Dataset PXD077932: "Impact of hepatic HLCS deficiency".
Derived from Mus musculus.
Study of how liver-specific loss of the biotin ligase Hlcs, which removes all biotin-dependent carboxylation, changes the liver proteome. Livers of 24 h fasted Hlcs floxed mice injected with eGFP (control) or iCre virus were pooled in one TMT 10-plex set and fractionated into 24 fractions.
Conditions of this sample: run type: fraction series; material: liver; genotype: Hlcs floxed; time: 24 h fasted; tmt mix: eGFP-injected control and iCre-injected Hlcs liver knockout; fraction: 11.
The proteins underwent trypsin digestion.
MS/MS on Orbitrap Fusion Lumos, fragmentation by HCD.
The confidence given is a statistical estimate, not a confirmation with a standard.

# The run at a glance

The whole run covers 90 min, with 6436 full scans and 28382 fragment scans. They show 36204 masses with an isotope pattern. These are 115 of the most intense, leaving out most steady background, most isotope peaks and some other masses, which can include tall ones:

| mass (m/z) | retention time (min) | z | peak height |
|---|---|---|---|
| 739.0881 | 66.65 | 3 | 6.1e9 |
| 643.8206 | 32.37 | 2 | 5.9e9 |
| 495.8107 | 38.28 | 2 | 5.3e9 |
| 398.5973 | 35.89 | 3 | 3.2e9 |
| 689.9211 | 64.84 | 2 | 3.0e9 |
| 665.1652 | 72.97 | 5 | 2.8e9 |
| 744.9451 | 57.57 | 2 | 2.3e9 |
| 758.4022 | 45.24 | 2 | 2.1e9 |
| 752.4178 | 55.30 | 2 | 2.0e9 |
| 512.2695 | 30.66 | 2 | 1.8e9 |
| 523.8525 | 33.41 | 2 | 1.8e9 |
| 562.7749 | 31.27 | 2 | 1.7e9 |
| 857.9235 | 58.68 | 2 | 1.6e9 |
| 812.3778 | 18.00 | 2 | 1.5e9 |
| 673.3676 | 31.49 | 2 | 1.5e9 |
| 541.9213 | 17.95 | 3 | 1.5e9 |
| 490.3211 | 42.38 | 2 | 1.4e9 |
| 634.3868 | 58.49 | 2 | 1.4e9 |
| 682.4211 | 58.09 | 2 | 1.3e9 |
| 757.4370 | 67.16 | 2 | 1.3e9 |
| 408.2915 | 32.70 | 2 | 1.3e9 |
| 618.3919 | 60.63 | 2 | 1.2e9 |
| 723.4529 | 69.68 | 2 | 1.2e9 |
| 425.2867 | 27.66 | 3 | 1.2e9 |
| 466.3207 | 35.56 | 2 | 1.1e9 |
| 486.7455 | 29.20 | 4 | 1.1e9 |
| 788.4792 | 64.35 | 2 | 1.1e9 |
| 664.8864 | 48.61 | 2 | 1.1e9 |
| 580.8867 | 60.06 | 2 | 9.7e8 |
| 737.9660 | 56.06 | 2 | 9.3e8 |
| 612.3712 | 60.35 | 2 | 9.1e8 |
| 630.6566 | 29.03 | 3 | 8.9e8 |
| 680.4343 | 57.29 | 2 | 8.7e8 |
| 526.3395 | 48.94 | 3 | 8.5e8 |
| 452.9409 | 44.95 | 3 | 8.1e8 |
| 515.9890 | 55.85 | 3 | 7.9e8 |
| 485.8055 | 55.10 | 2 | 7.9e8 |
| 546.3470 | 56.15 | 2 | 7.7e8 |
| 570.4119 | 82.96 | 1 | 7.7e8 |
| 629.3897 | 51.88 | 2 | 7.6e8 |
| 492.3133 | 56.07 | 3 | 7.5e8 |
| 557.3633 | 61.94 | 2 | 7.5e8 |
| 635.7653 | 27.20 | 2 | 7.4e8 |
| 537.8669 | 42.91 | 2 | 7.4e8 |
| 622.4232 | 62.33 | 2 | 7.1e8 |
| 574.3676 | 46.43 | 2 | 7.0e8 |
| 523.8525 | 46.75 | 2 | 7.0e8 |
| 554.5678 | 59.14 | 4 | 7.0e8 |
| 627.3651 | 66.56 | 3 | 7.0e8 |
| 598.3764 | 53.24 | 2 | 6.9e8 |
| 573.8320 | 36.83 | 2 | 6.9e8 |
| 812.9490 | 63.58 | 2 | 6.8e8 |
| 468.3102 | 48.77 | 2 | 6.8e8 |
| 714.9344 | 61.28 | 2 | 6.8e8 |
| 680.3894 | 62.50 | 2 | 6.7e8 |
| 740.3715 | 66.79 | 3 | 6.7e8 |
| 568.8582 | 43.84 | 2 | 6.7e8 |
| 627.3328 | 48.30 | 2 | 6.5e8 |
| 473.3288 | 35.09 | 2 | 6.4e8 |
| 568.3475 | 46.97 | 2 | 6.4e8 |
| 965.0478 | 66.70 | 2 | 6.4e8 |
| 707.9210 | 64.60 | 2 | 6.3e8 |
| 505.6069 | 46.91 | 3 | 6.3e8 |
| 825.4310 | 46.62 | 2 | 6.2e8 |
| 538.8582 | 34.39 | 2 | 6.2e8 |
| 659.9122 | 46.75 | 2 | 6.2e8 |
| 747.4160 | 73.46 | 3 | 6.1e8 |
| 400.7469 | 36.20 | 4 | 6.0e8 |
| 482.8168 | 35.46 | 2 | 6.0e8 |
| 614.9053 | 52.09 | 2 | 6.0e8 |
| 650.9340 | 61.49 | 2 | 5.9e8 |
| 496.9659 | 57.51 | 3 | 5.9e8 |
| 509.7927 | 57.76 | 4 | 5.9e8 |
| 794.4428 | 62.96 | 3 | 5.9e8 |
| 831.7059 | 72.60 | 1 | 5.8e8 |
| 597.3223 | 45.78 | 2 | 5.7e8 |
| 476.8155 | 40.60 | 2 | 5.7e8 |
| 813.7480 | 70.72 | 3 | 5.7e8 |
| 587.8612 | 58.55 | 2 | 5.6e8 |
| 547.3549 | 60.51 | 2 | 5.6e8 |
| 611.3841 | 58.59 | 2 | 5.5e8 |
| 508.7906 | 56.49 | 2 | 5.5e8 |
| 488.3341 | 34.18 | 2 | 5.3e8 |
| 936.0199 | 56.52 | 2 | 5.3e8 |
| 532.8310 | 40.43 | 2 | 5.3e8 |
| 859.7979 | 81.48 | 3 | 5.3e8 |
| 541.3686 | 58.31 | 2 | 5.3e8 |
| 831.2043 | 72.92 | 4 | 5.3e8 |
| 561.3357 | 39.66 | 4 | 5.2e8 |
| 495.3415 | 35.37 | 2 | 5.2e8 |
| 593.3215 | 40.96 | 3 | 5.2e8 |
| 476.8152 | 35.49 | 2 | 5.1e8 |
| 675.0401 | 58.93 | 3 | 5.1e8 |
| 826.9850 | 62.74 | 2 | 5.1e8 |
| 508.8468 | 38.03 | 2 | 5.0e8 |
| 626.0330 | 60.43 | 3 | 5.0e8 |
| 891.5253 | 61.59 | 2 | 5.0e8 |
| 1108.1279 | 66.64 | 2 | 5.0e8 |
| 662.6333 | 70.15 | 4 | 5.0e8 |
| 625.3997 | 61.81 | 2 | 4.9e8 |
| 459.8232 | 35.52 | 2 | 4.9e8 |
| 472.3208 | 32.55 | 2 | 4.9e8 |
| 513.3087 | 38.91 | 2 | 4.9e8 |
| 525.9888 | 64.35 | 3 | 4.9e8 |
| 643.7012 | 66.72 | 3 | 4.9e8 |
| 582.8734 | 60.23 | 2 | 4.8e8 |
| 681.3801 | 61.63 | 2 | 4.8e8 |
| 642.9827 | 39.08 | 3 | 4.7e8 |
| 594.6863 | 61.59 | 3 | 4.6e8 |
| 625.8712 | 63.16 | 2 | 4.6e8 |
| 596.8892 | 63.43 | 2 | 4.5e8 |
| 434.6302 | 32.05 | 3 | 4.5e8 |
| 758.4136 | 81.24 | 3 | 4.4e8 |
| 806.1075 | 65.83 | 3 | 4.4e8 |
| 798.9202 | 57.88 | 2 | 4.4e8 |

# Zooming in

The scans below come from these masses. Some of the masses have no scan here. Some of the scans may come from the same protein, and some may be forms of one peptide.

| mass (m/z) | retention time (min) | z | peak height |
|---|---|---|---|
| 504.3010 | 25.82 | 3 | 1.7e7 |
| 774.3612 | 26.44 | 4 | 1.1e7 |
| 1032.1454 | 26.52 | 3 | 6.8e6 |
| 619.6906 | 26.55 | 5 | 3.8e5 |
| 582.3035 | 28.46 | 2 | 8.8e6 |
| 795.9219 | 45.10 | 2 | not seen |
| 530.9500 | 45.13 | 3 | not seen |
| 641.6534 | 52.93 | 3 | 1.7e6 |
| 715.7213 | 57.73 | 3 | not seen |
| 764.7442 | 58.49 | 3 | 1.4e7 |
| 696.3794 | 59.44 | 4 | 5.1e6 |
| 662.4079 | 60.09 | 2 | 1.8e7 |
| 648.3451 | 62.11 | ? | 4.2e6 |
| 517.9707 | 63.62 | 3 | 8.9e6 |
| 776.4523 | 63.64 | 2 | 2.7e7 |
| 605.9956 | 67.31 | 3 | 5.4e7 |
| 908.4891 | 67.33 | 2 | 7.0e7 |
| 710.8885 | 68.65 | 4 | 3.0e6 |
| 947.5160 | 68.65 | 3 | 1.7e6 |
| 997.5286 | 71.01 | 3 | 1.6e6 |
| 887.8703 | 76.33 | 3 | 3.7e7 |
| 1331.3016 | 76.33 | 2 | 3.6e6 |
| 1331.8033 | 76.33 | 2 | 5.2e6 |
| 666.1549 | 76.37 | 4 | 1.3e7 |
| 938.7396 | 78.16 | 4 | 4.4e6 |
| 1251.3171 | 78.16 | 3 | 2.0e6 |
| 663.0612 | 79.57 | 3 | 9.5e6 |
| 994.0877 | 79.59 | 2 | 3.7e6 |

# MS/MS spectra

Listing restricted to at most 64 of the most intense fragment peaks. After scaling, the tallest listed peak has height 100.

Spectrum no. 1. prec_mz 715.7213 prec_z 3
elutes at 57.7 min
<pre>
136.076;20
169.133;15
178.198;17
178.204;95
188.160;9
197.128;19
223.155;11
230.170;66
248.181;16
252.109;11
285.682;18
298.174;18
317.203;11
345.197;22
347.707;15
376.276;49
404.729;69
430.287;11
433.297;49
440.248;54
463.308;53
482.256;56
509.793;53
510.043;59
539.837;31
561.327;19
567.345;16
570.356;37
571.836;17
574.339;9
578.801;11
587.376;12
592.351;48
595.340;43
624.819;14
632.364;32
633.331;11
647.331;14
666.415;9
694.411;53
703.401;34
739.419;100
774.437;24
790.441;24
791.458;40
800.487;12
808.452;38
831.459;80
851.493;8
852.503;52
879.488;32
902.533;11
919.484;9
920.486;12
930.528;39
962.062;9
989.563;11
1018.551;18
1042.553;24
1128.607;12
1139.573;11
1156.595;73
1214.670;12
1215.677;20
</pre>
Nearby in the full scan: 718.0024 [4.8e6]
Peak identities:
376.28 y1
463.31 y2
592.35 y3
739.42 y4
852.50 y5
989.56 y6
345.20 b1
482.26 b2
595.34 b3
298.17 b3++
694.41 b4
347.71 b4++
808.45 b5
404.73 b5++
879.49 b6
440.25 b6++
1042.55 b7
1156.60 b8
578.80 b8++
647.33 b9++
223.16 y2-H2O++
574.34 y3-H2O
790.44 b5-H2O
1139.57 b8-NH3
317.20 a1
567.35 a3
666.42 a4
851.49 a6
1128.61 a8
252.11 internal-NH
136.08 immonium Y
230.17 cleaved tag
Possible identities: {"[TMT6plex]-DHLVNAYNHLFESK[TMT6plex]": "high, 99%"}
Another precursor seems to contribute: [TMT6plex]-SIMAAAGVPVVEGYHGK[TMT6plex], 3+, precursor 715.40. Ions: b2 430.29, y2 433.30, b3 561.33, y3 570.36, b4 632.36, b5 703.40, b6 774.44, b7 831.46, y6 919.48, b8 930.53, y7 1018.55, y9 1214.67

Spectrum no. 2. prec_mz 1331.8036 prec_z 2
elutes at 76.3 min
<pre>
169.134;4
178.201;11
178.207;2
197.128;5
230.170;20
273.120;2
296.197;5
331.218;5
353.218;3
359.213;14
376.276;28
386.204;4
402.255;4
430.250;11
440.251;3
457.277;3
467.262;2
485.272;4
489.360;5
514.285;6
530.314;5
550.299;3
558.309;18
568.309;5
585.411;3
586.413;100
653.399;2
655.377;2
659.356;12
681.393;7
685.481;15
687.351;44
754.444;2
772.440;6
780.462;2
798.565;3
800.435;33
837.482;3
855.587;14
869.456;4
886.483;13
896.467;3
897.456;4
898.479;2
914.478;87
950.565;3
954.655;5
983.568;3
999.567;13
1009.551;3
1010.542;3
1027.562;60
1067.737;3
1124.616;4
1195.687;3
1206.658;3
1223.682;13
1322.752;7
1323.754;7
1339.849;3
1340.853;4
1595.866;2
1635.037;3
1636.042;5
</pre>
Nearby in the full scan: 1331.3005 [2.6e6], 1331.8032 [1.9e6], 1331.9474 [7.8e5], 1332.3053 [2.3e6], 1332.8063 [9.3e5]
Peak identities:
376.28 y1
489.36 y2
586.41 y3
685.48 y4
798.57 y5
855.59 y6
954.66 y7
1067.74 y8
1339.85 y11
1635.04 y14
359.21 b1
430.25 b2
558.31 b3
687.35 b4
800.44 b5
914.48 b6
1027.56 b7
1124.62 b8
1223.68 b9
1322.75 b10
896.47 b6-H2O
897.46 b6-NH3
1009.55 b7-H2O
1010.54 b7-NH3
1206.66 b9-NH3
331.22 a1
402.26 a2
530.31 a3
659.36 a4
772.44 a5
886.48 a6
999.57 a7
1195.69 a9
169.13 internal-PV-CO
197.13 internal-PV
273.12 internal-GSQ
296.20 internal-PVV
353.22 internal-PVVG
386.20 internal-GSQL
440.25 internal-PVVGS
568.31 internal-PVVGSQ
230.17 cleaved tag
1323.75 b10 isotope
1340.85 y11 isotope
1636.04 y14 isotope
Possible identities: {"[TMT6plex]-EAQELNLPVVGSQLVGLVPLK[TMT6plex] at M+1": "high, 99%"}

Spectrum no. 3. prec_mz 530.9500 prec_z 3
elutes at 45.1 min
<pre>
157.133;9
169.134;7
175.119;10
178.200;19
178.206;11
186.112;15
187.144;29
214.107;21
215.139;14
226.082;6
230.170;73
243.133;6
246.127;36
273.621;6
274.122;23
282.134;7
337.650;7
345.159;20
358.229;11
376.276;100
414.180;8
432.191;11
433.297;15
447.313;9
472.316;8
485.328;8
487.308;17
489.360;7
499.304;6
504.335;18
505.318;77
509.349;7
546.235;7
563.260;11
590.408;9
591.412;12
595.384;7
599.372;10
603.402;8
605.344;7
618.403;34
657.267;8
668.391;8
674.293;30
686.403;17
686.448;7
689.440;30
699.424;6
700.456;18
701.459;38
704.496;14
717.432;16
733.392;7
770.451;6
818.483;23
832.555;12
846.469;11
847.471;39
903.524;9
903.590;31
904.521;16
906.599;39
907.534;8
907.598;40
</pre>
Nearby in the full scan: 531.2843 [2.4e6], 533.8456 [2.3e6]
Peak identities:
376.28 y1
505.32 y2
618.40 y3
689.44 y4
818.48 y5
274.12 b2
345.16 b3
432.19 b4
546.24 b5
674.29 b6
487.31 y2-H2O
414.18 b4-H2O
657.27 b6-NH3
246.13 a2
230.17 cleaved tag
Possible identities: {"C[Carbamidomethyl]IASNQVEALEK[TMT6plex]": "high, 99%"}

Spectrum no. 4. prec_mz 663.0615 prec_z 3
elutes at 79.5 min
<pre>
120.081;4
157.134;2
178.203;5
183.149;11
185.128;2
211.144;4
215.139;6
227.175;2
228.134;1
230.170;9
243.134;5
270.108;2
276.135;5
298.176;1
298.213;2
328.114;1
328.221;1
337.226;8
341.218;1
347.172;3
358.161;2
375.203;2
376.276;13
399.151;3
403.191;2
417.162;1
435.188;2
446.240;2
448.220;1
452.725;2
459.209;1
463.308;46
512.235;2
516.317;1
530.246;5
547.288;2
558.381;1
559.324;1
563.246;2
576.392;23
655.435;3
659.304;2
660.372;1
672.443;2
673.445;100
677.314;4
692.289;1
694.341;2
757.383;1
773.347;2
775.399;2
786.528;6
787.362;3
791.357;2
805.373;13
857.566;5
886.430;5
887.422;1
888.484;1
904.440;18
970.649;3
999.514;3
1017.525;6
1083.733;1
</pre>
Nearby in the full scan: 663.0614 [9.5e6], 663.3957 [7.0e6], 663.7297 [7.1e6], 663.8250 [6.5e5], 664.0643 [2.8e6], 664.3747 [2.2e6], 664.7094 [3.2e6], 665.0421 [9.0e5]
Peak identities:
376.28 y1
463.31 y2
576.39 y3
673.45 y4
337.23 y4++
786.53 y5
857.57 y6
970.65 y7
1083.73 y8
243.13 b2
358.16 b3
459.21 b4
530.25 b5
677.31 b6
805.37 b7
904.44 b8
1017.53 b9
558.38 y3-H2O
655.44 y4-H2O
328.22 y4-H2O++
512.24 b5-H2O
659.30 b6-H2O
787.36 b7-H2O
886.43 b8-H2O
887.42 b8-NH3
999.51 b9-H2O
215.14 a2
157.13 internal-LA-CO
183.15 internal-LP-CO
185.13 internal-LA
211.14 internal-LP
227.18 internal-LL
228.13 internal-QV
276.14 internal-FQ
298.18 internal-PLS
298.21 internal-LLA
341.22 internal-QVL
347.17 internal-AFQ
375.20 internal-FQV
417.16 internal-EDTA
435.19 internal-DTAF
446.24 internal-AFQV
448.22 internal-TAFQ
120.08 immonium F
230.17 cleaved tag
Possible identities: {"LEDTAFQVLLALPLSK[TMT6plex]": "high, 99%"}

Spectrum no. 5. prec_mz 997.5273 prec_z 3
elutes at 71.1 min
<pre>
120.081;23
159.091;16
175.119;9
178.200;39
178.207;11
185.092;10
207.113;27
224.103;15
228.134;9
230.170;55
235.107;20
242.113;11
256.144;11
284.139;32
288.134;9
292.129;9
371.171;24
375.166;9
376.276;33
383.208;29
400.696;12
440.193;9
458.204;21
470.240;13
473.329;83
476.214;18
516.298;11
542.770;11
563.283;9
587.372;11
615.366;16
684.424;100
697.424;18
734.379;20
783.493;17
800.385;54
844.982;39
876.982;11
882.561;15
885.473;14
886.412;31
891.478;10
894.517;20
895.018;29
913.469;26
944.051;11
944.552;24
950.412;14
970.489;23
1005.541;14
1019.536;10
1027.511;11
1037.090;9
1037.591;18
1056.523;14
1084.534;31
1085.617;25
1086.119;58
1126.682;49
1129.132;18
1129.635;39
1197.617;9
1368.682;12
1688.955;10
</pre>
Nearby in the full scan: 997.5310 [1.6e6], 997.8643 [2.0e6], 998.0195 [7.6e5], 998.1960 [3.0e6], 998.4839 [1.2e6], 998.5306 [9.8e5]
Peak identities:
175.12 y1
800.39 b10
944.55 y17-H2O++
230.17 cleaved tag
Possible identities: {"[TMT6plex]-GGGGGGGGGGGGGGGGGGQ[Deamidated]PLRPPVVGSNK[TMT6plex]GR": "very low, 35%", "[TMT6plex]-GGGGGGGGGGGGGGGGGGQPLRPPVVGSN[Deamidated]K[TMT6plex]GR": "very low, 25%", "something else": "low, 40%"}

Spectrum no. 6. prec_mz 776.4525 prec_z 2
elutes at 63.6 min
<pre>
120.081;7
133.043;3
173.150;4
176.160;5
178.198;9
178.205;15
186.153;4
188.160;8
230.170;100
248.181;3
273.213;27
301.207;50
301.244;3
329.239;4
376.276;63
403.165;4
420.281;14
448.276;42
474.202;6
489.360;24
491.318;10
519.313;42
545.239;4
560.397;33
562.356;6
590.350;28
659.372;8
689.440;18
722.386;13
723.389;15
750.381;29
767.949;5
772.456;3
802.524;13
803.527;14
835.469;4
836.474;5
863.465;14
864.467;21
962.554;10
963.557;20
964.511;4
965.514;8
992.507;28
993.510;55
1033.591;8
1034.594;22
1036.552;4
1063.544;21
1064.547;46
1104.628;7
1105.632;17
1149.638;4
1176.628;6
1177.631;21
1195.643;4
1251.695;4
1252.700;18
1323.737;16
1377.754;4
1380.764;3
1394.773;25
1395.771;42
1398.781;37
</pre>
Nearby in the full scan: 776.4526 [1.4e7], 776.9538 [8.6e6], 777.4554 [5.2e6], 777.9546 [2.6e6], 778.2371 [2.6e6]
Peak identities:
376.28 y1
489.36 y2
560.40 y3
689.44 y4
802.52 y5
962.55 y6
1033.59 y7
1104.63 y8
1251.70 y9
301.21 b1
448.28 b2
519.31 b3
590.35 b4
750.38 b5
863.47 b6
992.51 b7
1063.54 b8
1176.63 b9
273.21 a1
420.28 a2
491.32 a3
562.36 a4
722.39 a5
835.47 a6
964.51 a7
403.17 internal-C[Carbamidomethyl]LE
474.20 internal-AC[Carbamidomethyl]LE
120.08 immonium F
133.04 immonium C(cam)
230.17 cleaved tag
803.53 y5 isotope
Possible identities: {"[TMT6plex]-AFAAC[Carbamidomethyl]LEAIK[TMT6plex]": "high, 99%"}

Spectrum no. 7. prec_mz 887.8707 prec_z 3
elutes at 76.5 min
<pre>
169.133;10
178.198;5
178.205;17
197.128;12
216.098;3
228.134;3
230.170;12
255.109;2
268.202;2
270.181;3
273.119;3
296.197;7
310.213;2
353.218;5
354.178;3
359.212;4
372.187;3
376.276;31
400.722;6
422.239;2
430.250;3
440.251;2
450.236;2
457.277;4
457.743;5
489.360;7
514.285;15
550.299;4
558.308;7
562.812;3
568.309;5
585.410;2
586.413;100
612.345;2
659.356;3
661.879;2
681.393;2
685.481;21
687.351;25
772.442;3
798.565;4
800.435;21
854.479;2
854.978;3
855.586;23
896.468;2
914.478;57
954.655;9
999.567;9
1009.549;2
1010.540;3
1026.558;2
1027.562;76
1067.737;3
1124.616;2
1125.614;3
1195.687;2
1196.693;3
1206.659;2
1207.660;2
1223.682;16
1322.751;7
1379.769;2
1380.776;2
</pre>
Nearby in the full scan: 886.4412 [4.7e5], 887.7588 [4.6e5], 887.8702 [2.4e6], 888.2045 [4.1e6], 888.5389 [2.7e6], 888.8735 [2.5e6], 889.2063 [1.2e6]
Peak identities:
376.28 y1
489.36 y2
586.41 y3
685.48 y4
798.57 y5
855.59 y6
954.66 y7
1067.74 y8
359.21 b1
430.25 b2
558.31 b3
687.35 b4
800.44 b5
914.48 b6
1027.56 b7
1124.62 b8
1223.68 b9
1322.75 b10
1379.77 b11
896.47 b6-H2O
1009.55 b7-H2O
1010.54 b7-NH3
1206.66 b9-NH3
659.36 a4
772.44 a5
999.57 a7
1195.69 a9
169.13 internal-PV-CO
197.13 internal-PV
216.10 internal-SQ
228.13 internal-LN
255.11 internal-GSQ-H2O
270.18 internal-LVG
273.12 internal-GSQ
296.20 internal-PVV
310.21 internal-LPV
353.22 internal-PVVG
372.19 internal-VGSQ
440.25 internal-PVVGS
568.31 internal-PVVGSQ
230.17 cleaved tag
1125.61 b8 isotope
1196.69 a9 isotope
1207.66 b9-NH3 isotope
1380.78 b11 isotope
Possible identities: {"[TMT6plex]-EAQELNLPVVGSQLVGLVPLK[TMT6plex]": "high, 99%"}

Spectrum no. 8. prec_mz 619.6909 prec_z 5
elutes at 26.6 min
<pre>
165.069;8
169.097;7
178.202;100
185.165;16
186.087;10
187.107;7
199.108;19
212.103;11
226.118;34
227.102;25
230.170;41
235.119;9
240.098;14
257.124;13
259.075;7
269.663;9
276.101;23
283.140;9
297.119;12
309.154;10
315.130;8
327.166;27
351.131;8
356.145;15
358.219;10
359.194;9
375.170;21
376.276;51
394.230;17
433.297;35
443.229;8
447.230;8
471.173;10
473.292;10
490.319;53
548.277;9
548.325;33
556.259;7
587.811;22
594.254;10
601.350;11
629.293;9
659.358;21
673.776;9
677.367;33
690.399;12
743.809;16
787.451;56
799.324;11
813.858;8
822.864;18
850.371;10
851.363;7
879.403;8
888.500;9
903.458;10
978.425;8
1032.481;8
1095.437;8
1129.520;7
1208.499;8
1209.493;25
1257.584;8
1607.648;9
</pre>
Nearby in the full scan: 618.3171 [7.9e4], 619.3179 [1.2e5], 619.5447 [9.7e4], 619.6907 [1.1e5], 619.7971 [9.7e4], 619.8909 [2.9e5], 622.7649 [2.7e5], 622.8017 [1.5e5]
Peak identities:
376.28 y1
490.32 y2
690.40 y4
787.45 y5
394.23 y5++
888.50 y6
276.10 b2
375.17 b3
799.32 b13++
473.29 y2-NH3
601.35 y3-H2O
212.10 b2-CH4SO
259.08 b2-NH3
297.12 internal-AEN-H2O
309.15 internal-PQT-H2O
315.13 internal-AEN
327.17 internal-PQT
356.15 internal-EEP
594.25 internal-PHTEE
230.17 cleaved tag
Possible identities: {"M[Oxidation]QVDQEEPHTEEQQQQPQTPAENK[TMT6plex]": "fairly high, 90%"}

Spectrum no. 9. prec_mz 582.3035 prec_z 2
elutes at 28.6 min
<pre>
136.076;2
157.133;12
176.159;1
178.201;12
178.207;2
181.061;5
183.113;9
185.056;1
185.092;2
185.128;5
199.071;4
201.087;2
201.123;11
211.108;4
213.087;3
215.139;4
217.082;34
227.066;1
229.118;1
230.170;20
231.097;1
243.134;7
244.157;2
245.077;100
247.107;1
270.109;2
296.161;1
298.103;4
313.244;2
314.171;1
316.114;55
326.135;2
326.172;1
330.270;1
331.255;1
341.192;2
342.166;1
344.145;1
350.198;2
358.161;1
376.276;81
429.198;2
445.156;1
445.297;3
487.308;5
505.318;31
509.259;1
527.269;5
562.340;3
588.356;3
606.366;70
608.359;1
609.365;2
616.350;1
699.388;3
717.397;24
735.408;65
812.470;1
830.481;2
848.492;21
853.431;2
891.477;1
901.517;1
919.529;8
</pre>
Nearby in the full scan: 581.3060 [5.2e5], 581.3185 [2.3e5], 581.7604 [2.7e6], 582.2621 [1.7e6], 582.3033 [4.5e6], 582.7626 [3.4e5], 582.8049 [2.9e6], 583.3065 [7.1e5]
Peak identities:
376.28 y1
505.32 y2
606.37 y3
735.41 y4
848.49 y5
919.53 y6
245.08 b2
316.11 b3
429.20 b4
487.31 y2-H2O
588.36 y3-H2O
717.40 y4-H2O
830.48 y5-H2O
901.52 y6-H2O
227.07 b2-H2O
298.10 b3-H2O
217.08 a2
157.13 internal-AL-CO
185.13 internal-AL
201.09 internal-EA
213.09 internal-ET-H2O
215.14 internal-LE-CO
231.10 internal-ET
243.13 internal-LE
296.16 internal-EAL-H2O
314.17 internal-EAL
230.17 cleaved tag
Possible identities: {"DEALETEK[TMT6plex]": "high, 99%"}

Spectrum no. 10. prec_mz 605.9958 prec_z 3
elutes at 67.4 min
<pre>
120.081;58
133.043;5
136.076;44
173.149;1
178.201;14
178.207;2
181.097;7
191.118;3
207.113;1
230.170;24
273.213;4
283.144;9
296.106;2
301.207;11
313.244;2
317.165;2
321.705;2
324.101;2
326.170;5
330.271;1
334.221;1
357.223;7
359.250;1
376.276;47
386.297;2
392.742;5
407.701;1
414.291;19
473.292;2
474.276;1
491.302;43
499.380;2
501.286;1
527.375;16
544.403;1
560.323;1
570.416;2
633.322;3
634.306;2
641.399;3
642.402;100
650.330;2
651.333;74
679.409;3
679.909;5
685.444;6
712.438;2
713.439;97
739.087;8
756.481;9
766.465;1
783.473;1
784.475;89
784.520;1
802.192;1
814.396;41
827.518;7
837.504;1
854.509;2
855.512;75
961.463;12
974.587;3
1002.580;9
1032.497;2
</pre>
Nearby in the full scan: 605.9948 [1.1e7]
Peak identities:
376.28 y1
491.30 y2
651.33 y3
326.17 y3++
814.40 y4
407.70 y4++
961.46 y5
1032.50 y6
301.21 b1
414.29 b2
527.38 b3
642.40 b4
713.44 b5
784.48 b6
855.51 b7
1002.58 b8
359.25 y1-NH3
473.29 y2-H2O
474.28 y2-NH3
633.32 y3-H2O
634.31 y3-NH3
317.17 y3-H2O++
766.47 b6-H2O
837.50 b7-H2O
273.21 a1
386.30 a2
499.38 a3
685.44 a5
756.48 a6
827.52 a7
974.59 a8
296.11 internal-YC[Carbamidomethyl]-CO
324.10 internal-YC[Carbamidomethyl]
120.08 immonium F
133.04 immonium C(cam)
136.08 immonium Y
230.17 cleaved tag
Possible identities: {"[TMT6plex]-ALLDAAAFYC[Carbamidomethyl]DK[TMT6plex]": "high, 99%"}

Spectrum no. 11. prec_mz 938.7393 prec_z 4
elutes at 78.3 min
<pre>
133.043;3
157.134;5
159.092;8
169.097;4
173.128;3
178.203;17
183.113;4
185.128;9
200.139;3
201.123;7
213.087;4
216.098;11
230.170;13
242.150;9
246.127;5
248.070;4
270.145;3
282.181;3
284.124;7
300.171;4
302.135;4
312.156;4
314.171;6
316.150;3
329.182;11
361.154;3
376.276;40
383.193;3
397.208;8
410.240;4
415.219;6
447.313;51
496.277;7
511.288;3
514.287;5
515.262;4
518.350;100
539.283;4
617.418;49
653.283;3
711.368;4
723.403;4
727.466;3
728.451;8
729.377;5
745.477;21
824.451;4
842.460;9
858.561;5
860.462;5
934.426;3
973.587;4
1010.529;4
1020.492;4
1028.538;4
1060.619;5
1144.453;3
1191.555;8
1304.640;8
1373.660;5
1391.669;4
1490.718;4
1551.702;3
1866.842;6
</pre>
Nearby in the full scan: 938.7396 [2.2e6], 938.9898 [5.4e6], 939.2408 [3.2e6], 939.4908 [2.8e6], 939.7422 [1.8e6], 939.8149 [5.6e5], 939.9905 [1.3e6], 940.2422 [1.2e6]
Peak identities:
376.28 y1
447.31 y2
518.35 y3
617.42 y4
745.48 y5
858.56 y6
973.59 y7
1060.62 y8
824.45 y13++
185.13 b2
314.17 b3
415.22 b4
514.29 b5
729.38 b7
842.46 b8
1028.54 b9
728.45 y5-NH3
397.21 b4-H2O
496.28 b5-H2O
711.37 b7-H2O
1010.53 b9-H2O
157.13 a2
169.10 internal-PA
173.13 internal-TV-CO
183.11 internal-TV-H2O
201.12 internal-TV
216.10 internal-SQ
242.15 internal-QL
248.07 internal-SC[Carbamidomethyl]
282.18 internal-PAL
284.12 internal-AET-H2O
300.17 internal-LW
302.14 internal-AET
316.15 internal-LSD
329.18 internal-SQL
361.15 internal-LSC[Carbamidomethyl]
410.24 internal-PALQ
515.26 internal-SQLW
539.28 internal-PALQE
133.04 immonium C(cam)
159.09 immonium W
230.17 cleaved tag
Possible identities: {"LAETVSQLWPALQELAHC[Carbamidomethyl]GNLSC[Carbamidomethyl]LSDLQVAAK[TMT6plex]": "high, 99%"}

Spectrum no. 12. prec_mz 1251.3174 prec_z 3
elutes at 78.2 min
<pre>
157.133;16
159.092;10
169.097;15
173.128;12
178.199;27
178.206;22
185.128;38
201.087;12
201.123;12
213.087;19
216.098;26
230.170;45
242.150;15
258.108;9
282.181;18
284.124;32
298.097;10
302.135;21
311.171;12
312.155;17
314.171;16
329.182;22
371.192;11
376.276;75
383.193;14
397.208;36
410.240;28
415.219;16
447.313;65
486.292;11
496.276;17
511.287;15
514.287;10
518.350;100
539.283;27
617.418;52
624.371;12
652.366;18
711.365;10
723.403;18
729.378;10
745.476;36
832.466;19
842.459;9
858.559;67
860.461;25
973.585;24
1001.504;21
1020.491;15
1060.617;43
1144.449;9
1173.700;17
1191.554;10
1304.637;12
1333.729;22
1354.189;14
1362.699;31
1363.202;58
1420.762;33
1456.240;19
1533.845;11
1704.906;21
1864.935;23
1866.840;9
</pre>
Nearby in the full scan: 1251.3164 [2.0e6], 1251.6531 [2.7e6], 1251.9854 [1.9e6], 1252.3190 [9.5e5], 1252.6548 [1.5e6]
Same neutral mass as scan 11, in a different charge state and at about the same time. Recurring here: scan 11's y1, y2, y3, y4, y5, y6, y7 and y8.
Peak identities:
376.28 y1
447.31 y2
518.35 y3
617.42 y4
745.48 y5
858.56 y6
973.59 y7
1060.62 y8
1173.70 y9
1333.73 y10
1420.76 y11
1533.85 y12
1704.91 y14
1864.94 y15
1001.50 y16++
1362.70 y23++
185.13 b2
314.17 b3
415.22 b4
514.29 b5
729.38 b7
842.46 b8
1354.19 y23-NH3++
397.21 b4-H2O
496.28 b5-H2O
711.37 b7-H2O
157.13 a2
486.29 a5
169.10 internal-PA
173.13 internal-TV-CO
201.09 internal-AE
201.12 internal-TV
216.10 internal-SQ
242.15 internal-QL
258.11 internal-QE
282.18 internal-PAL
284.12 internal-AET-H2O
298.10 internal-HC[Carbamidomethyl]
302.14 internal-AET
311.17 internal-SQL-H2O
329.18 internal-SQL
371.19 internal-LQE
410.24 internal-PALQ
539.28 internal-PALQE
652.37 internal-PALQEL
159.09 immonium W
230.17 cleaved tag
1363.20 y23++ isotope
Possible identities: {"LAETVSQLWPALQELAHC[Carbamidomethyl]GNLSC[Carbamidomethyl]LSDLQVAAK[TMT6plex]": "high, 99%"}

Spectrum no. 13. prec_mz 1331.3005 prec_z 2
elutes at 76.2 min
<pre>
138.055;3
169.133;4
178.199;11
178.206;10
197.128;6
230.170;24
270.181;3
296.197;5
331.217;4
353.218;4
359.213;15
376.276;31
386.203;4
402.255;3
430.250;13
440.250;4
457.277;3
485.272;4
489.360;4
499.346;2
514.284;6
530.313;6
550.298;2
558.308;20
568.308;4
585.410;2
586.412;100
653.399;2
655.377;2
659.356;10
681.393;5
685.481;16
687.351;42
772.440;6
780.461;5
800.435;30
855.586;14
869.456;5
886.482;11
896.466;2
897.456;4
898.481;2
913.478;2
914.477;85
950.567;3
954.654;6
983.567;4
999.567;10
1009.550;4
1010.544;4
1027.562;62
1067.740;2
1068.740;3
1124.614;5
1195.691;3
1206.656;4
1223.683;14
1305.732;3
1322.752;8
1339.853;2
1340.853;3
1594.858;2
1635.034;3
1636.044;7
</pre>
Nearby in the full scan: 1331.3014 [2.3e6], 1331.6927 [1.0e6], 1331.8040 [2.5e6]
Same neutral mass as scan 7, at another charge and at about the same time. Recurring here: that scan's b10, y1, y2, y3, y4, y6, y7 and y8.
Peak identities:
376.28 y1
489.36 y2
586.41 y3
685.48 y4
855.59 y6
954.65 y7
1067.74 y8
1339.85 y11
1635.03 y14
359.21 b1
430.25 b2
558.31 b3
687.35 b4
800.44 b5
914.48 b6
1027.56 b7
1124.61 b8
1223.68 b9
1322.75 b10
1594.86 b13
896.47 b6-H2O
897.46 b6-NH3
1009.55 b7-H2O
1010.54 b7-NH3
1206.66 b9-NH3
1305.73 b10-NH3
331.22 a1
402.26 a2
530.31 a3
659.36 a4
772.44 a5
886.48 a6
999.57 a7
1195.69 a9
169.13 internal-PV-CO
197.13 internal-PV
270.18 internal-LVG
296.20 internal-PVV
353.22 internal-PVVG
386.20 internal-GSQL
440.25 internal-PVVGS
568.31 internal-PVVGSQ
230.17 cleaved tag
1068.74 y8 isotope
1340.85 y11 isotope
Possible identities: {"[TMT6plex]-EAQELNLPVVGSQLVGLVPLK[TMT6plex]": "high, 99%"}

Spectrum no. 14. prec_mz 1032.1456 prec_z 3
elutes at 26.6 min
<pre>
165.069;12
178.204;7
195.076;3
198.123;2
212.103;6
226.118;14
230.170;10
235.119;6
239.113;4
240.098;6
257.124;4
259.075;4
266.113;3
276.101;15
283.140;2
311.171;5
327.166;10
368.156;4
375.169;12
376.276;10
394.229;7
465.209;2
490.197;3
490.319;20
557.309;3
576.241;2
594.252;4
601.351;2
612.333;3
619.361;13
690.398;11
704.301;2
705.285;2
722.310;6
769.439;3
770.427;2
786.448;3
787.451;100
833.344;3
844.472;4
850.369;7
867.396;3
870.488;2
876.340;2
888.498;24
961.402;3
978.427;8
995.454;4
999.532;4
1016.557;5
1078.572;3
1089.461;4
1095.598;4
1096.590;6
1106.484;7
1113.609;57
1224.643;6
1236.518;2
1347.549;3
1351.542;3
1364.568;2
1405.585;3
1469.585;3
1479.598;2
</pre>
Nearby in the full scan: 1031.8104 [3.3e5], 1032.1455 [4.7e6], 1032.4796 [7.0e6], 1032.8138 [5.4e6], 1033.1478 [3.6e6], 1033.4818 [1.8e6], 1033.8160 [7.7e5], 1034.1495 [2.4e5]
Same neutral mass as scan 8, in a different charge state and at about the same time. Recurring here: that scan's b2, b3, y1, y2, y4, y5, y5++ and y6.
Peak identities:
376.28 y1
490.32 y2
619.36 y3
690.40 y4
787.45 y5
394.23 y5++
888.50 y6
1016.56 y7
1113.61 y8
557.31 y8++
276.10 b2
375.17 b3
490.20 b4
876.34 b7
1469.59 b12
601.35 y3-H2O
769.44 y5-H2O
770.43 y5-NH3
870.49 y6-H2O
999.53 y7-NH3
1095.60 y8-H2O
1096.59 y8-NH3
1224.64 y9-NH3
612.33 y9-H2O++
212.10 b2-CH4SO
259.08 b2-NH3
311.17 b3-CH4SO
1405.59 b12-CH4SO
198.12 internal-QP-CO
226.12 internal-QP
235.12 internal-PH
239.11 internal-HT
257.12 internal-QQ
327.17 internal-PQT
368.16 internal-HTE
465.21 internal-EPHT
594.25 internal-PHTEE
722.31 internal-PHTEEQ
230.17 cleaved tag
Possible identities: {"M[Oxidation]QVDQEEPHTEEQQQQPQTPAENK[TMT6plex]": "high, 99%"}

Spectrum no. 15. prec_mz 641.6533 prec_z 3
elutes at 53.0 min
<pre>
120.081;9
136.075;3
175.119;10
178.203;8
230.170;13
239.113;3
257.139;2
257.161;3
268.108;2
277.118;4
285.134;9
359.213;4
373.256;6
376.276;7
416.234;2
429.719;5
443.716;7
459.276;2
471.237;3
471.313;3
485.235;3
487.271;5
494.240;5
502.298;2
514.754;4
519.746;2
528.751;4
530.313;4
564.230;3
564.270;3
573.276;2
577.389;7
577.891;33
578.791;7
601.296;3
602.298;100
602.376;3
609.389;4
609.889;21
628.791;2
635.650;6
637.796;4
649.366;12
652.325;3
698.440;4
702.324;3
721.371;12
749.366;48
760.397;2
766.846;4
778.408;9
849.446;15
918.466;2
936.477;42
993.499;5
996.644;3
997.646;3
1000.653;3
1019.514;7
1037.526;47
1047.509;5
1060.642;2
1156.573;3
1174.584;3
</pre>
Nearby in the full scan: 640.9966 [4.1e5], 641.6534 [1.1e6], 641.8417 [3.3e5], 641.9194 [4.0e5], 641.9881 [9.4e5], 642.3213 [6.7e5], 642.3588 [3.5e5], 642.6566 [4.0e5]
Peak identities:
175.12 y1
373.26 y3
502.30 y4
649.37 y5
778.41 y6
849.45 y7
936.48 y8
1037.53 y9
1174.58 y10
359.21 b1
416.23 b2
487.27 b3
602.30 b4
749.37 b5
443.72 b6++
494.24 b7++
573.28 b9++
637.80 b10++
257.16 y2-NH3
760.40 y6-H2O
918.47 y8-H2O
1019.51 y9-H2O
1156.57 y10-H2O
578.79 y10-H2O++
652.33 y11-H2O++
485.24 b7-H2O++
528.75 b8-H2O++
564.27 b9-H2O++
628.79 b10-H2O++
702.32 b11-H2O++
766.85 b12-H2O++
459.28 a3
721.37 a5
635.65 parent-H2O+++
239.11 internal-HT
257.14 internal-FH-CO
277.12 internal-EF
285.13 internal-FH
120.08 immonium F
230.17 cleaved tag
Possible identities: {"[TMT6plex]-EGADFHTSAEFEVVR": "high, 99%"}

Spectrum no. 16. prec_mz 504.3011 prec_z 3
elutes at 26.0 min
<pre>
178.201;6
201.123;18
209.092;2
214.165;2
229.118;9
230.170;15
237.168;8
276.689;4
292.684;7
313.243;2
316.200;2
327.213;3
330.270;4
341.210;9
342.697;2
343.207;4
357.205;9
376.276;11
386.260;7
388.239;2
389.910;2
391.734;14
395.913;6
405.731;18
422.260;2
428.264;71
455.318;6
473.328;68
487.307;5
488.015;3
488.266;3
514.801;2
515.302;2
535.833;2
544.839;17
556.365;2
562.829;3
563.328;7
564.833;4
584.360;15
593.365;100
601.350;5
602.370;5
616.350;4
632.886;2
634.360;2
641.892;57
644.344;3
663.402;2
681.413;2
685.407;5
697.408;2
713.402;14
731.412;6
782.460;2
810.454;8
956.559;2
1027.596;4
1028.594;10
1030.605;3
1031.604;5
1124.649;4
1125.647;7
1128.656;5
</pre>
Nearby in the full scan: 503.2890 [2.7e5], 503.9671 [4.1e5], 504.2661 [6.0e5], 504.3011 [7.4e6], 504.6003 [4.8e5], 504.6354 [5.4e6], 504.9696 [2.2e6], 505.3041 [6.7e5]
Peak identities:
376.28 y1
473.33 y2
237.17 y2++
602.37 y3
731.41 y4
544.84 y5++
593.37 y6++
395.91 y6+++
641.89 y7++
428.26 y7+++
229.12 b2
455.32 y2-H2O
584.36 y3-H2O
292.68 y3-H2O++
713.40 y4-H2O
357.21 y4-H2O++
535.83 y5-H2O++
632.89 y7-H2O++
697.41 y8-H2O++
201.12 a2
487.31 internal-K[TMT6plex]E
616.35 internal-K[TMT6plex]EE
681.41 internal-EPPK[TMT6plex]
810.45 internal-PPK[TMT6plex]EE
230.17 cleaved tag
Possible identities: {"VEPPK[TMT6plex]EEPK[TMT6plex]": "high, 99%"}

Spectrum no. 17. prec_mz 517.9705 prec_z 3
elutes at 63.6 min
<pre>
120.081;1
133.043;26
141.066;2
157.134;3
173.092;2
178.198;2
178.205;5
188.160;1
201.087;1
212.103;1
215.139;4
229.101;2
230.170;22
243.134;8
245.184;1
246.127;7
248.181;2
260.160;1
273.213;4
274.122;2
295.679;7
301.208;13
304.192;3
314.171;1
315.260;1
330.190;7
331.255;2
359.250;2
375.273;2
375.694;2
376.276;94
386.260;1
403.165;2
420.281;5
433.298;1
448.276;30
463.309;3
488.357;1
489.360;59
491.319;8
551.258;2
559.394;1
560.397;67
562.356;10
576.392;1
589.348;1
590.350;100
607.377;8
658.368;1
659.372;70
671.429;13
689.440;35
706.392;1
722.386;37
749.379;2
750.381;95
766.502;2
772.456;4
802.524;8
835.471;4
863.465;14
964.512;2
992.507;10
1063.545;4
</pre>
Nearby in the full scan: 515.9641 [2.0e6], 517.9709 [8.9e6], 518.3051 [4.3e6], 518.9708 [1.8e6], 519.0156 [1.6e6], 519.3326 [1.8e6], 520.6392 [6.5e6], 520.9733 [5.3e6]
Same neutral mass as scan 6, at another charge and at about the same time. Recurring here: that scan's b6, b7, b8, y1, y2, y3, y4 and y5.
Peak identities:
376.28 y1
489.36 y2
245.18 y2++
560.40 y3
689.44 y4
802.52 y5
301.21 b1
448.28 b2
590.35 b4
750.38 b5
863.47 b6
992.51 b7
1063.55 b8
359.25 y1-NH3
671.43 y4-H2O
273.21 a1
420.28 a2
491.32 a3
562.36 a4
722.39 a5
835.47 a6
964.51 a7
173.09 internal-EA-CO
201.09 internal-EA
215.14 internal-LE-CO
243.13 internal-LE
246.13 internal-C[Carbamidomethyl]L-CO
274.12 internal-C[Carbamidomethyl]L
314.17 internal-LEA
403.17 internal-C[Carbamidomethyl]LE
120.08 immonium F
133.04 immonium C(cam)
230.17 cleaved tag
Possible identities: {"[TMT6plex]-AFAAC[Carbamidomethyl]LEAIK[TMT6plex]": "high, 99%"}

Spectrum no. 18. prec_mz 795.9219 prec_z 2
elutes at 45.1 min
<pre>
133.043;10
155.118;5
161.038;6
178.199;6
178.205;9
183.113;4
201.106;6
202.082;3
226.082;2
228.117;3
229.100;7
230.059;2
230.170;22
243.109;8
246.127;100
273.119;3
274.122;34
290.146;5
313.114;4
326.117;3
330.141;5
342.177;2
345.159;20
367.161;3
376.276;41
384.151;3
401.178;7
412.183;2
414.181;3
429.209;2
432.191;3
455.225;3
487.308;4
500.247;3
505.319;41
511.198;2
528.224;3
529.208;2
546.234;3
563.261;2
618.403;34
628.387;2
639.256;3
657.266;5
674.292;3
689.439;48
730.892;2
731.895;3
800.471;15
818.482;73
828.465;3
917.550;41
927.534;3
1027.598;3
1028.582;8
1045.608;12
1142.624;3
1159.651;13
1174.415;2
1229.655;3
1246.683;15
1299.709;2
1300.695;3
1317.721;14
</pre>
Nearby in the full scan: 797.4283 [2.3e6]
Same neutral mass as scan 3, in a different charge state and at about the same time. Recurring here: scan 3's b4, b5, b6, y1, y2, y3, y4 and y5.
Peak identities:
376.28 y1
505.32 y2
618.40 y3
689.44 y4
818.48 y5
917.55 y6
1045.61 y7
1159.65 y8
1246.68 y9
1317.72 y10
274.12 b2
345.16 b3
432.19 b4
546.23 b5
674.29 b6
487.31 y2-H2O
800.47 y5-H2O
1027.60 y7-H2O
1028.58 y7-NH3
1142.62 y8-NH3
1229.66 y9-NH3
1299.71 y10-H2O
1300.70 y10-NH3
414.18 b4-H2O
528.22 b5-H2O
529.21 b5-NH3
657.27 b6-NH3
133.04 a1
246.13 a2
202.08 internal-SN
243.11 internal-NQ
273.12 internal-ASN
330.14 internal-SNQ
342.18 internal-NQV
401.18 internal-ASNQ
429.21 internal-SNQV
230.17 cleaved tag
Possible identities: {"C[Carbamidomethyl]IASNQVEALEK[TMT6plex]": "high, 99%"}

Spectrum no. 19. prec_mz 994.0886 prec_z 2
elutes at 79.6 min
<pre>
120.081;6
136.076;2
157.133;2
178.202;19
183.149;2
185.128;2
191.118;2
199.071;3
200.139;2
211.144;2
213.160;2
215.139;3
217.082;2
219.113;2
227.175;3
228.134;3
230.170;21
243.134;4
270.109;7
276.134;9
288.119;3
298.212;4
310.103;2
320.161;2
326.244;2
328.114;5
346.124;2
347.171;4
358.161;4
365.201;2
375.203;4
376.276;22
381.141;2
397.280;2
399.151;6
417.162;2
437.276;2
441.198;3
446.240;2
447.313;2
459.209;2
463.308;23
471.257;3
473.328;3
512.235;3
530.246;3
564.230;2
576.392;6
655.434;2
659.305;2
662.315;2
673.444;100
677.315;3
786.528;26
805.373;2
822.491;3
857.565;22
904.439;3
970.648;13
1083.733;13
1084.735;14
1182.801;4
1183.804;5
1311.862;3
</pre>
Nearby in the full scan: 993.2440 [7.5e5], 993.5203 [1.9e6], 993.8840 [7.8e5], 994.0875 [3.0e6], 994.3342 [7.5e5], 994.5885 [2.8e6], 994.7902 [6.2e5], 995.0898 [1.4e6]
The same neutral mass as scan 4, at another charge and at about the same time. The peaks in common include that scan's y1, y2, y3, y4, y5, y6, y7 and y8.
Peak identities:
376.28 y1
463.31 y2
576.39 y3
673.44 y4
786.53 y5
857.57 y6
970.65 y7
1083.73 y8
1182.80 y9
243.13 b2
358.16 b3
459.21 b4
530.25 b5
677.32 b6
805.37 b7
904.44 b8
655.43 y4-H2O
441.20 b4-H2O
512.24 b5-H2O
659.31 b6-H2O
215.14 a2
157.13 internal-LA-CO
183.15 internal-LP-CO
185.13 internal-LA
191.12 internal-AF-CO
199.07 internal-DT-H2O
200.14 internal-QV-CO
211.14 internal-LP
213.16 internal-VL
217.08 internal-DT
219.11 internal-AF
227.18 internal-LL
228.13 internal-QV
270.11 internal-DTA-H2O
276.13 internal-FQ
288.12 internal-DTA
298.21 internal-LLA
320.16 internal-TAF
326.24 internal-VLL
328.11 internal-EDT-H2O
346.12 internal-EDT
347.17 internal-AFQ
375.20 internal-FQV
397.28 internal-VLLA
417.16 internal-EDTA
446.24 internal-AFQV
120.08 immonium F
230.17 cleaved tag
1084.74 y8 isotope
1183.80 y9 isotope
Possible identities: {"LEDTAFQVLLALPLSK[TMT6plex]": "high, 99%"}

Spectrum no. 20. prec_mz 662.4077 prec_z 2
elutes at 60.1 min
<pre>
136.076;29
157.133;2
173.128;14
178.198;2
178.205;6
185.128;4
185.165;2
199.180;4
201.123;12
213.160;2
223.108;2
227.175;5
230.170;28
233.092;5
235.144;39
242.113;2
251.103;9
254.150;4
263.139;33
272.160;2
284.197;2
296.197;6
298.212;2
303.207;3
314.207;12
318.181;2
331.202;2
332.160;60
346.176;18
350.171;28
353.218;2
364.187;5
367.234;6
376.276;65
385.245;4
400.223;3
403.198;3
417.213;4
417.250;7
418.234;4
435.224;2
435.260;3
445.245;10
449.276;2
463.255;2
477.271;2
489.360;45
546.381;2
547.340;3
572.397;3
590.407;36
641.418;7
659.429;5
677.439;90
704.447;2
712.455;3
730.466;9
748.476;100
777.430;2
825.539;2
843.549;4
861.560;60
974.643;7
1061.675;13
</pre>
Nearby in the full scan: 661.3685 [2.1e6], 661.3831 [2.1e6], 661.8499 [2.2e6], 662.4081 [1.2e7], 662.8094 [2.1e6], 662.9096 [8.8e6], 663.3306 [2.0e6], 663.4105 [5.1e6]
Peak identities:
376.28 y1
489.36 y2
590.41 y3
677.44 y4
748.48 y5
861.56 y6
974.64 y7
1061.68 y8
263.14 b2
350.17 b3
463.26 b4
572.40 y3-H2O
659.43 y4-H2O
730.47 y5-H2O
843.55 y6-H2O
332.16 b3-H2O
445.25 b4-H2O
235.14 a2
435.26 a4
157.13 internal-LA-CO
173.13 internal-SI-CO
185.13 internal-LA
199.18 internal-IL-CO
201.12 internal-SI
223.11 internal-YS-CO
227.18 internal-IL
233.09 internal-YS-H2O
251.10 internal-YS
254.15 internal-LAS-H2O
272.16 internal-LAS
296.20 internal-SIL-H2O
298.21 internal-ILA
314.21 internal-SIL
346.18 internal-YSI-H2O
364.19 internal-YSI
385.25 internal-SILA
477.27 internal-YSIL
136.08 immonium Y
230.17 cleaved tag
Possible identities: {"VYSILASTLK[TMT6plex]": "high, 99%"}

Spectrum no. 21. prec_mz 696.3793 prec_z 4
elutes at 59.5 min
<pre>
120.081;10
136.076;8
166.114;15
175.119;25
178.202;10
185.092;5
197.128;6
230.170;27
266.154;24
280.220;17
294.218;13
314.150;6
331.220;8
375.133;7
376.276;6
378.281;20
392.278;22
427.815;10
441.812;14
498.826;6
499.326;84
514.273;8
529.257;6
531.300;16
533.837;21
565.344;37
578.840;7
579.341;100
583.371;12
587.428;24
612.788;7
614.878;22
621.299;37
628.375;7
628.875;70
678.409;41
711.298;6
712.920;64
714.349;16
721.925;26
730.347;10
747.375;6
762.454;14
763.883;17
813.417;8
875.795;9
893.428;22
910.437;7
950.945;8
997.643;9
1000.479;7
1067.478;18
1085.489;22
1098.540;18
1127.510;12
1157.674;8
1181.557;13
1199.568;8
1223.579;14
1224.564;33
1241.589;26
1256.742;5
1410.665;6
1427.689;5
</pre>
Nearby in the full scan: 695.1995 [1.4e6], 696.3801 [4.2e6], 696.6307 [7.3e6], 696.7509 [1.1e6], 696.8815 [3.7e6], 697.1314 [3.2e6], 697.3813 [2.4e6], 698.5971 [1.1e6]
Peak identities:
175.12 y1
331.22 y2
166.11 y2++
531.30 y4
266.15 y4++
747.38 y6
910.44 y7
529.26 y8++
1241.59 y10
621.30 y10++
1427.69 y12
714.35 y12++
763.88 y13++
813.42 y14++
893.43 y15++
950.95 y16++
1000.48 y17++
1098.54 y19++
587.43 b1
294.22 b1++
392.28 b3++
441.81 b4++
997.64 b5
499.33 b5++
1157.67 b6
579.34 b6++
1256.74 b7
628.88 b7++
678.41 b8++
721.93 b9++
514.27 y4-NH3
730.35 y6-NH3
1127.51 y9-NH3
1223.58 y10-H2O
1224.56 y10-NH3
612.79 y10-NH3++
1410.67 y12-NH3
712.92 b9-H2O++
762.45 b10-H2O++
185.09 internal-PS
197.13 internal-PV
375.13 internal-VDC[Carbamidomethyl]
711.30 internal-PSFYTD
120.08 immonium F
136.08 immonium Y
230.17 cleaved tag
Possible identities: {"[TMT6plex]-K[TMT6plex]PVVDC[Carbamidomethyl]VVSVPSFYTDAERR": "high, 99%"}

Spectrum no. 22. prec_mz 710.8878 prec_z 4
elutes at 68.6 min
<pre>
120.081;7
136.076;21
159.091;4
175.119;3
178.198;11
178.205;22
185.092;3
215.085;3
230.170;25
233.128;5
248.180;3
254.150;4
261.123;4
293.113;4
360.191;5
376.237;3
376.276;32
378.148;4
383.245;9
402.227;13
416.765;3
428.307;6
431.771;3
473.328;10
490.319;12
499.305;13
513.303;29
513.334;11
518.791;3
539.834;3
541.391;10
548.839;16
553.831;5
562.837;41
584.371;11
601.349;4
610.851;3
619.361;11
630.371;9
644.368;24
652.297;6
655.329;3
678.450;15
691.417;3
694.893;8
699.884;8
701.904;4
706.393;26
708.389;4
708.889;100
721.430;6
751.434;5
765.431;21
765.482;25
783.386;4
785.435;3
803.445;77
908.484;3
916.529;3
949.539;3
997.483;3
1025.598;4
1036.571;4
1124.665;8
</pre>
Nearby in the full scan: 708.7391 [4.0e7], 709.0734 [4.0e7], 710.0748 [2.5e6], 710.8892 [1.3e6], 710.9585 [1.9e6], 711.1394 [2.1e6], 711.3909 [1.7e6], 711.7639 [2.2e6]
Peak identities:
376.28 y1
490.32 y2
619.36 y3
706.39 y4
803.45 y5
402.23 y5++
916.53 y6
428.31 b2
541.39 b3
678.45 b4
765.48 b5
383.25 b5++
431.77 b6++
1025.60 b7
513.30 b7++
1124.67 b8
562.84 b8++
644.37 b9++
708.89 b10++
765.43 b11++
601.35 y3-H2O
785.44 y5-H2O
553.83 b8-H2O++
699.88 b10-H2O++
185.09 internal-SP
233.13 internal-PY-CO
261.12 internal-PY
293.11 internal-YE
360.19 internal-PYV
652.30 internal-PYVYE
136.08 immonium Y
230.17 cleaved tag
Possible identities: {"[TMT6plex]-VVIHSPYVYEIYMTLPSENK[TMT6plex]": "high, 99%"}

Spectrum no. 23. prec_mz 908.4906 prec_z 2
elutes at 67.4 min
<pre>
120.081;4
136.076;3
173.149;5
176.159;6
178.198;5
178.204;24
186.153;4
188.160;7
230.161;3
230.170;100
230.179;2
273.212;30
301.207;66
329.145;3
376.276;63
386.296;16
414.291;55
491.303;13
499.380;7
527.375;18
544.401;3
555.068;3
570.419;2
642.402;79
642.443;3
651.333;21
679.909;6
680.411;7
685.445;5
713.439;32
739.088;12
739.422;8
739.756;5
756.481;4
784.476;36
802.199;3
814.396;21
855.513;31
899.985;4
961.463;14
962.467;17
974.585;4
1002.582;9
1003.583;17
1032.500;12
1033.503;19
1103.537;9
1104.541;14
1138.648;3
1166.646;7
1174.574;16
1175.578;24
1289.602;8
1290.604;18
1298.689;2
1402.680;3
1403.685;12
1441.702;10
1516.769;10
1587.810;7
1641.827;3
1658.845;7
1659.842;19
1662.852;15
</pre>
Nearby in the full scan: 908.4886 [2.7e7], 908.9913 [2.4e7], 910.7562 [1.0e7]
Same neutral mass as scan 10, in a different charge state and at about the same time. Shared peaks include scan 10's b7, b8, y1, y2, y3, y4, y5 and y6.
Peak identities:
376.28 y1
491.30 y2
651.33 y3
814.40 y4
961.46 y5
1032.50 y6
1103.54 y7
1174.57 y8
1289.60 y9
1402.68 y10
301.21 b1
414.29 b2
527.38 b3
642.40 b4
713.44 b5
784.48 b6
855.51 b7
1002.58 b8
273.21 a1
386.30 a2
499.38 a3
685.45 a5
756.48 a6
974.59 a8
329.15 internal-DAAA
120.08 immonium F
136.08 immonium Y
230.17 cleaved tag
962.47 y5 isotope
Possible identities: {"[TMT6plex]-ALLDAAAFYC[Carbamidomethyl]DK[TMT6plex]": "high, 99%"}

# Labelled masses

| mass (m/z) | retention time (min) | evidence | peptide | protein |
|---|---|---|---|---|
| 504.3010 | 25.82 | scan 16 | VEPPK[TMT6plex]EEPK[TMT6plex] | Hspa4 |
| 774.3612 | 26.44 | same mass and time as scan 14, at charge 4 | M[Oxidation]QVDQEEPHTEEQQQQPQTPAENK[TMT6plex] | Hspa4 |
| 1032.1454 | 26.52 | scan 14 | M[Oxidation]QVDQEEPHTEEQQQQPQTPAENK[TMT6plex] | Hspa4 |
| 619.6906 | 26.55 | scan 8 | M[Oxidation]QVDQEEPHTEEQQQQPQTPAENK[TMT6plex] | Hspa4 |
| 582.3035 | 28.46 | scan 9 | DEALETEK[TMT6plex] | Actr1b |
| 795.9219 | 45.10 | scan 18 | C[Carbamidomethyl]IASNQVEALEK[TMT6plex] | Lrpprc |
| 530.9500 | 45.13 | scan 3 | C[Carbamidomethyl]IASNQVEALEK[TMT6plex] | Lrpprc |
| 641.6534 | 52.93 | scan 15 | [TMT6plex]-EGADFHTSAEFEVVR | Actr1b |
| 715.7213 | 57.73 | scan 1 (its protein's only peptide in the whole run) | [TMT6plex]-DHLVNAYNHLFESK[TMT6plex] | Fkbp3 (rests on one peptide) |
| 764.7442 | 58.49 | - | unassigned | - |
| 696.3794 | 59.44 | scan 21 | [TMT6plex]-K[TMT6plex]PVVDC[Carbamidomethyl]VVSVPSFYTDAERR | Hspa4 |
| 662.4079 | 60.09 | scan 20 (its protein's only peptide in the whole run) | VYSILASTLK[TMT6plex] | Wdr1 (rests on one peptide) |
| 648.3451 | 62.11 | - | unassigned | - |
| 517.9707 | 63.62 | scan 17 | [TMT6plex]-AFAAC[Carbamidomethyl]LEAIK[TMT6plex] | Ftcd |
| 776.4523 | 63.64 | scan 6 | [TMT6plex]-AFAAC[Carbamidomethyl]LEAIK[TMT6plex] | Ftcd |
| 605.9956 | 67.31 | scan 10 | [TMT6plex]-ALLDAAAFYC[Carbamidomethyl]DK[TMT6plex] | Ftcd |
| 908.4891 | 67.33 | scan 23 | [TMT6plex]-ALLDAAAFYC[Carbamidomethyl]DK[TMT6plex] | Ftcd |
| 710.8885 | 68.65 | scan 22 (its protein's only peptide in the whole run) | [TMT6plex]-VVIHSPYVYEIYMTLPSENK[TMT6plex] | Nudt19 (rests on one peptide) |
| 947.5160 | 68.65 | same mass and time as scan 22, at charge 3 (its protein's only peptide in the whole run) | [TMT6plex]-VVIHSPYVYEIYMTLPSENK[TMT6plex] | Nudt19 (rests on one peptide) |
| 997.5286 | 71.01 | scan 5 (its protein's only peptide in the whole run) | [TMT6plex]-GGGGGGGGGGGGGGGGGGQ[Deamidated]PLRPPVVGSNK[TMT6plex]GR (only a guess) | Was, if the peptide is right (rests on one peptide) |
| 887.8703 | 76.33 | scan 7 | [TMT6plex]-EAQELNLPVVGSQLVGLVPLK[TMT6plex] | Ftcd |
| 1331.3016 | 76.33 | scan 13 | [TMT6plex]-EAQELNLPVVGSQLVGLVPLK[TMT6plex] | Ftcd |
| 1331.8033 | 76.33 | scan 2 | [TMT6plex]-EAQELNLPVVGSQLVGLVPLK[TMT6plex] at M+1 | Ftcd |
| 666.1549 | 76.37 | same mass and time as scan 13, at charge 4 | [TMT6plex]-EAQELNLPVVGSQLVGLVPLK[TMT6plex] | Ftcd |
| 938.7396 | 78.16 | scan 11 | LAETVSQLWPALQELAHC[Carbamidomethyl]GNLSC[Carbamidomethyl]LSDLQVAAK[TMT6plex] | Ftcd |
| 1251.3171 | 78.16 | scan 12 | LAETVSQLWPALQELAHC[Carbamidomethyl]GNLSC[Carbamidomethyl]LSDLQVAAK[TMT6plex] | Ftcd |
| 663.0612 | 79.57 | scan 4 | LEDTAFQVLLALPLSK[TMT6plex] | Lrpprc |
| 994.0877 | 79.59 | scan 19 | LEDTAFQVLLALPLSK[TMT6plex] | Lrpprc |

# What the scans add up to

- Scans 2, 6, 7, 10, 11, 12, 13, 17 and 23: 4 peptides of Formimidoyltransferase-cyclodeaminase (Ftcd, Q91XD4). These scans cover residues 256-288, 415-424 and 454-485 of its 541 residues.
- Scans 3, 4, 18 and 19: 2 peptides of Leucine-rich PPR motif-containing protein, mitochondrial (Lrpprc, Q6PB66). These scans cover residues 349-364 and 929-940 of its 1392 residues.
- Scans 8, 14, 16 and 21: 3 peptides of Heat shock 70 kDa protein 4 (Hspa4, Q61316). These scans cover residues 135-154, 522-545 and 791-799 of its 841 residues.
- Scans 9 and 15: 2 peptides of Beta-centractin (Actr1b, Q8R5C5). These scans cover residues 201-215 and 231-238 of its 376 residues.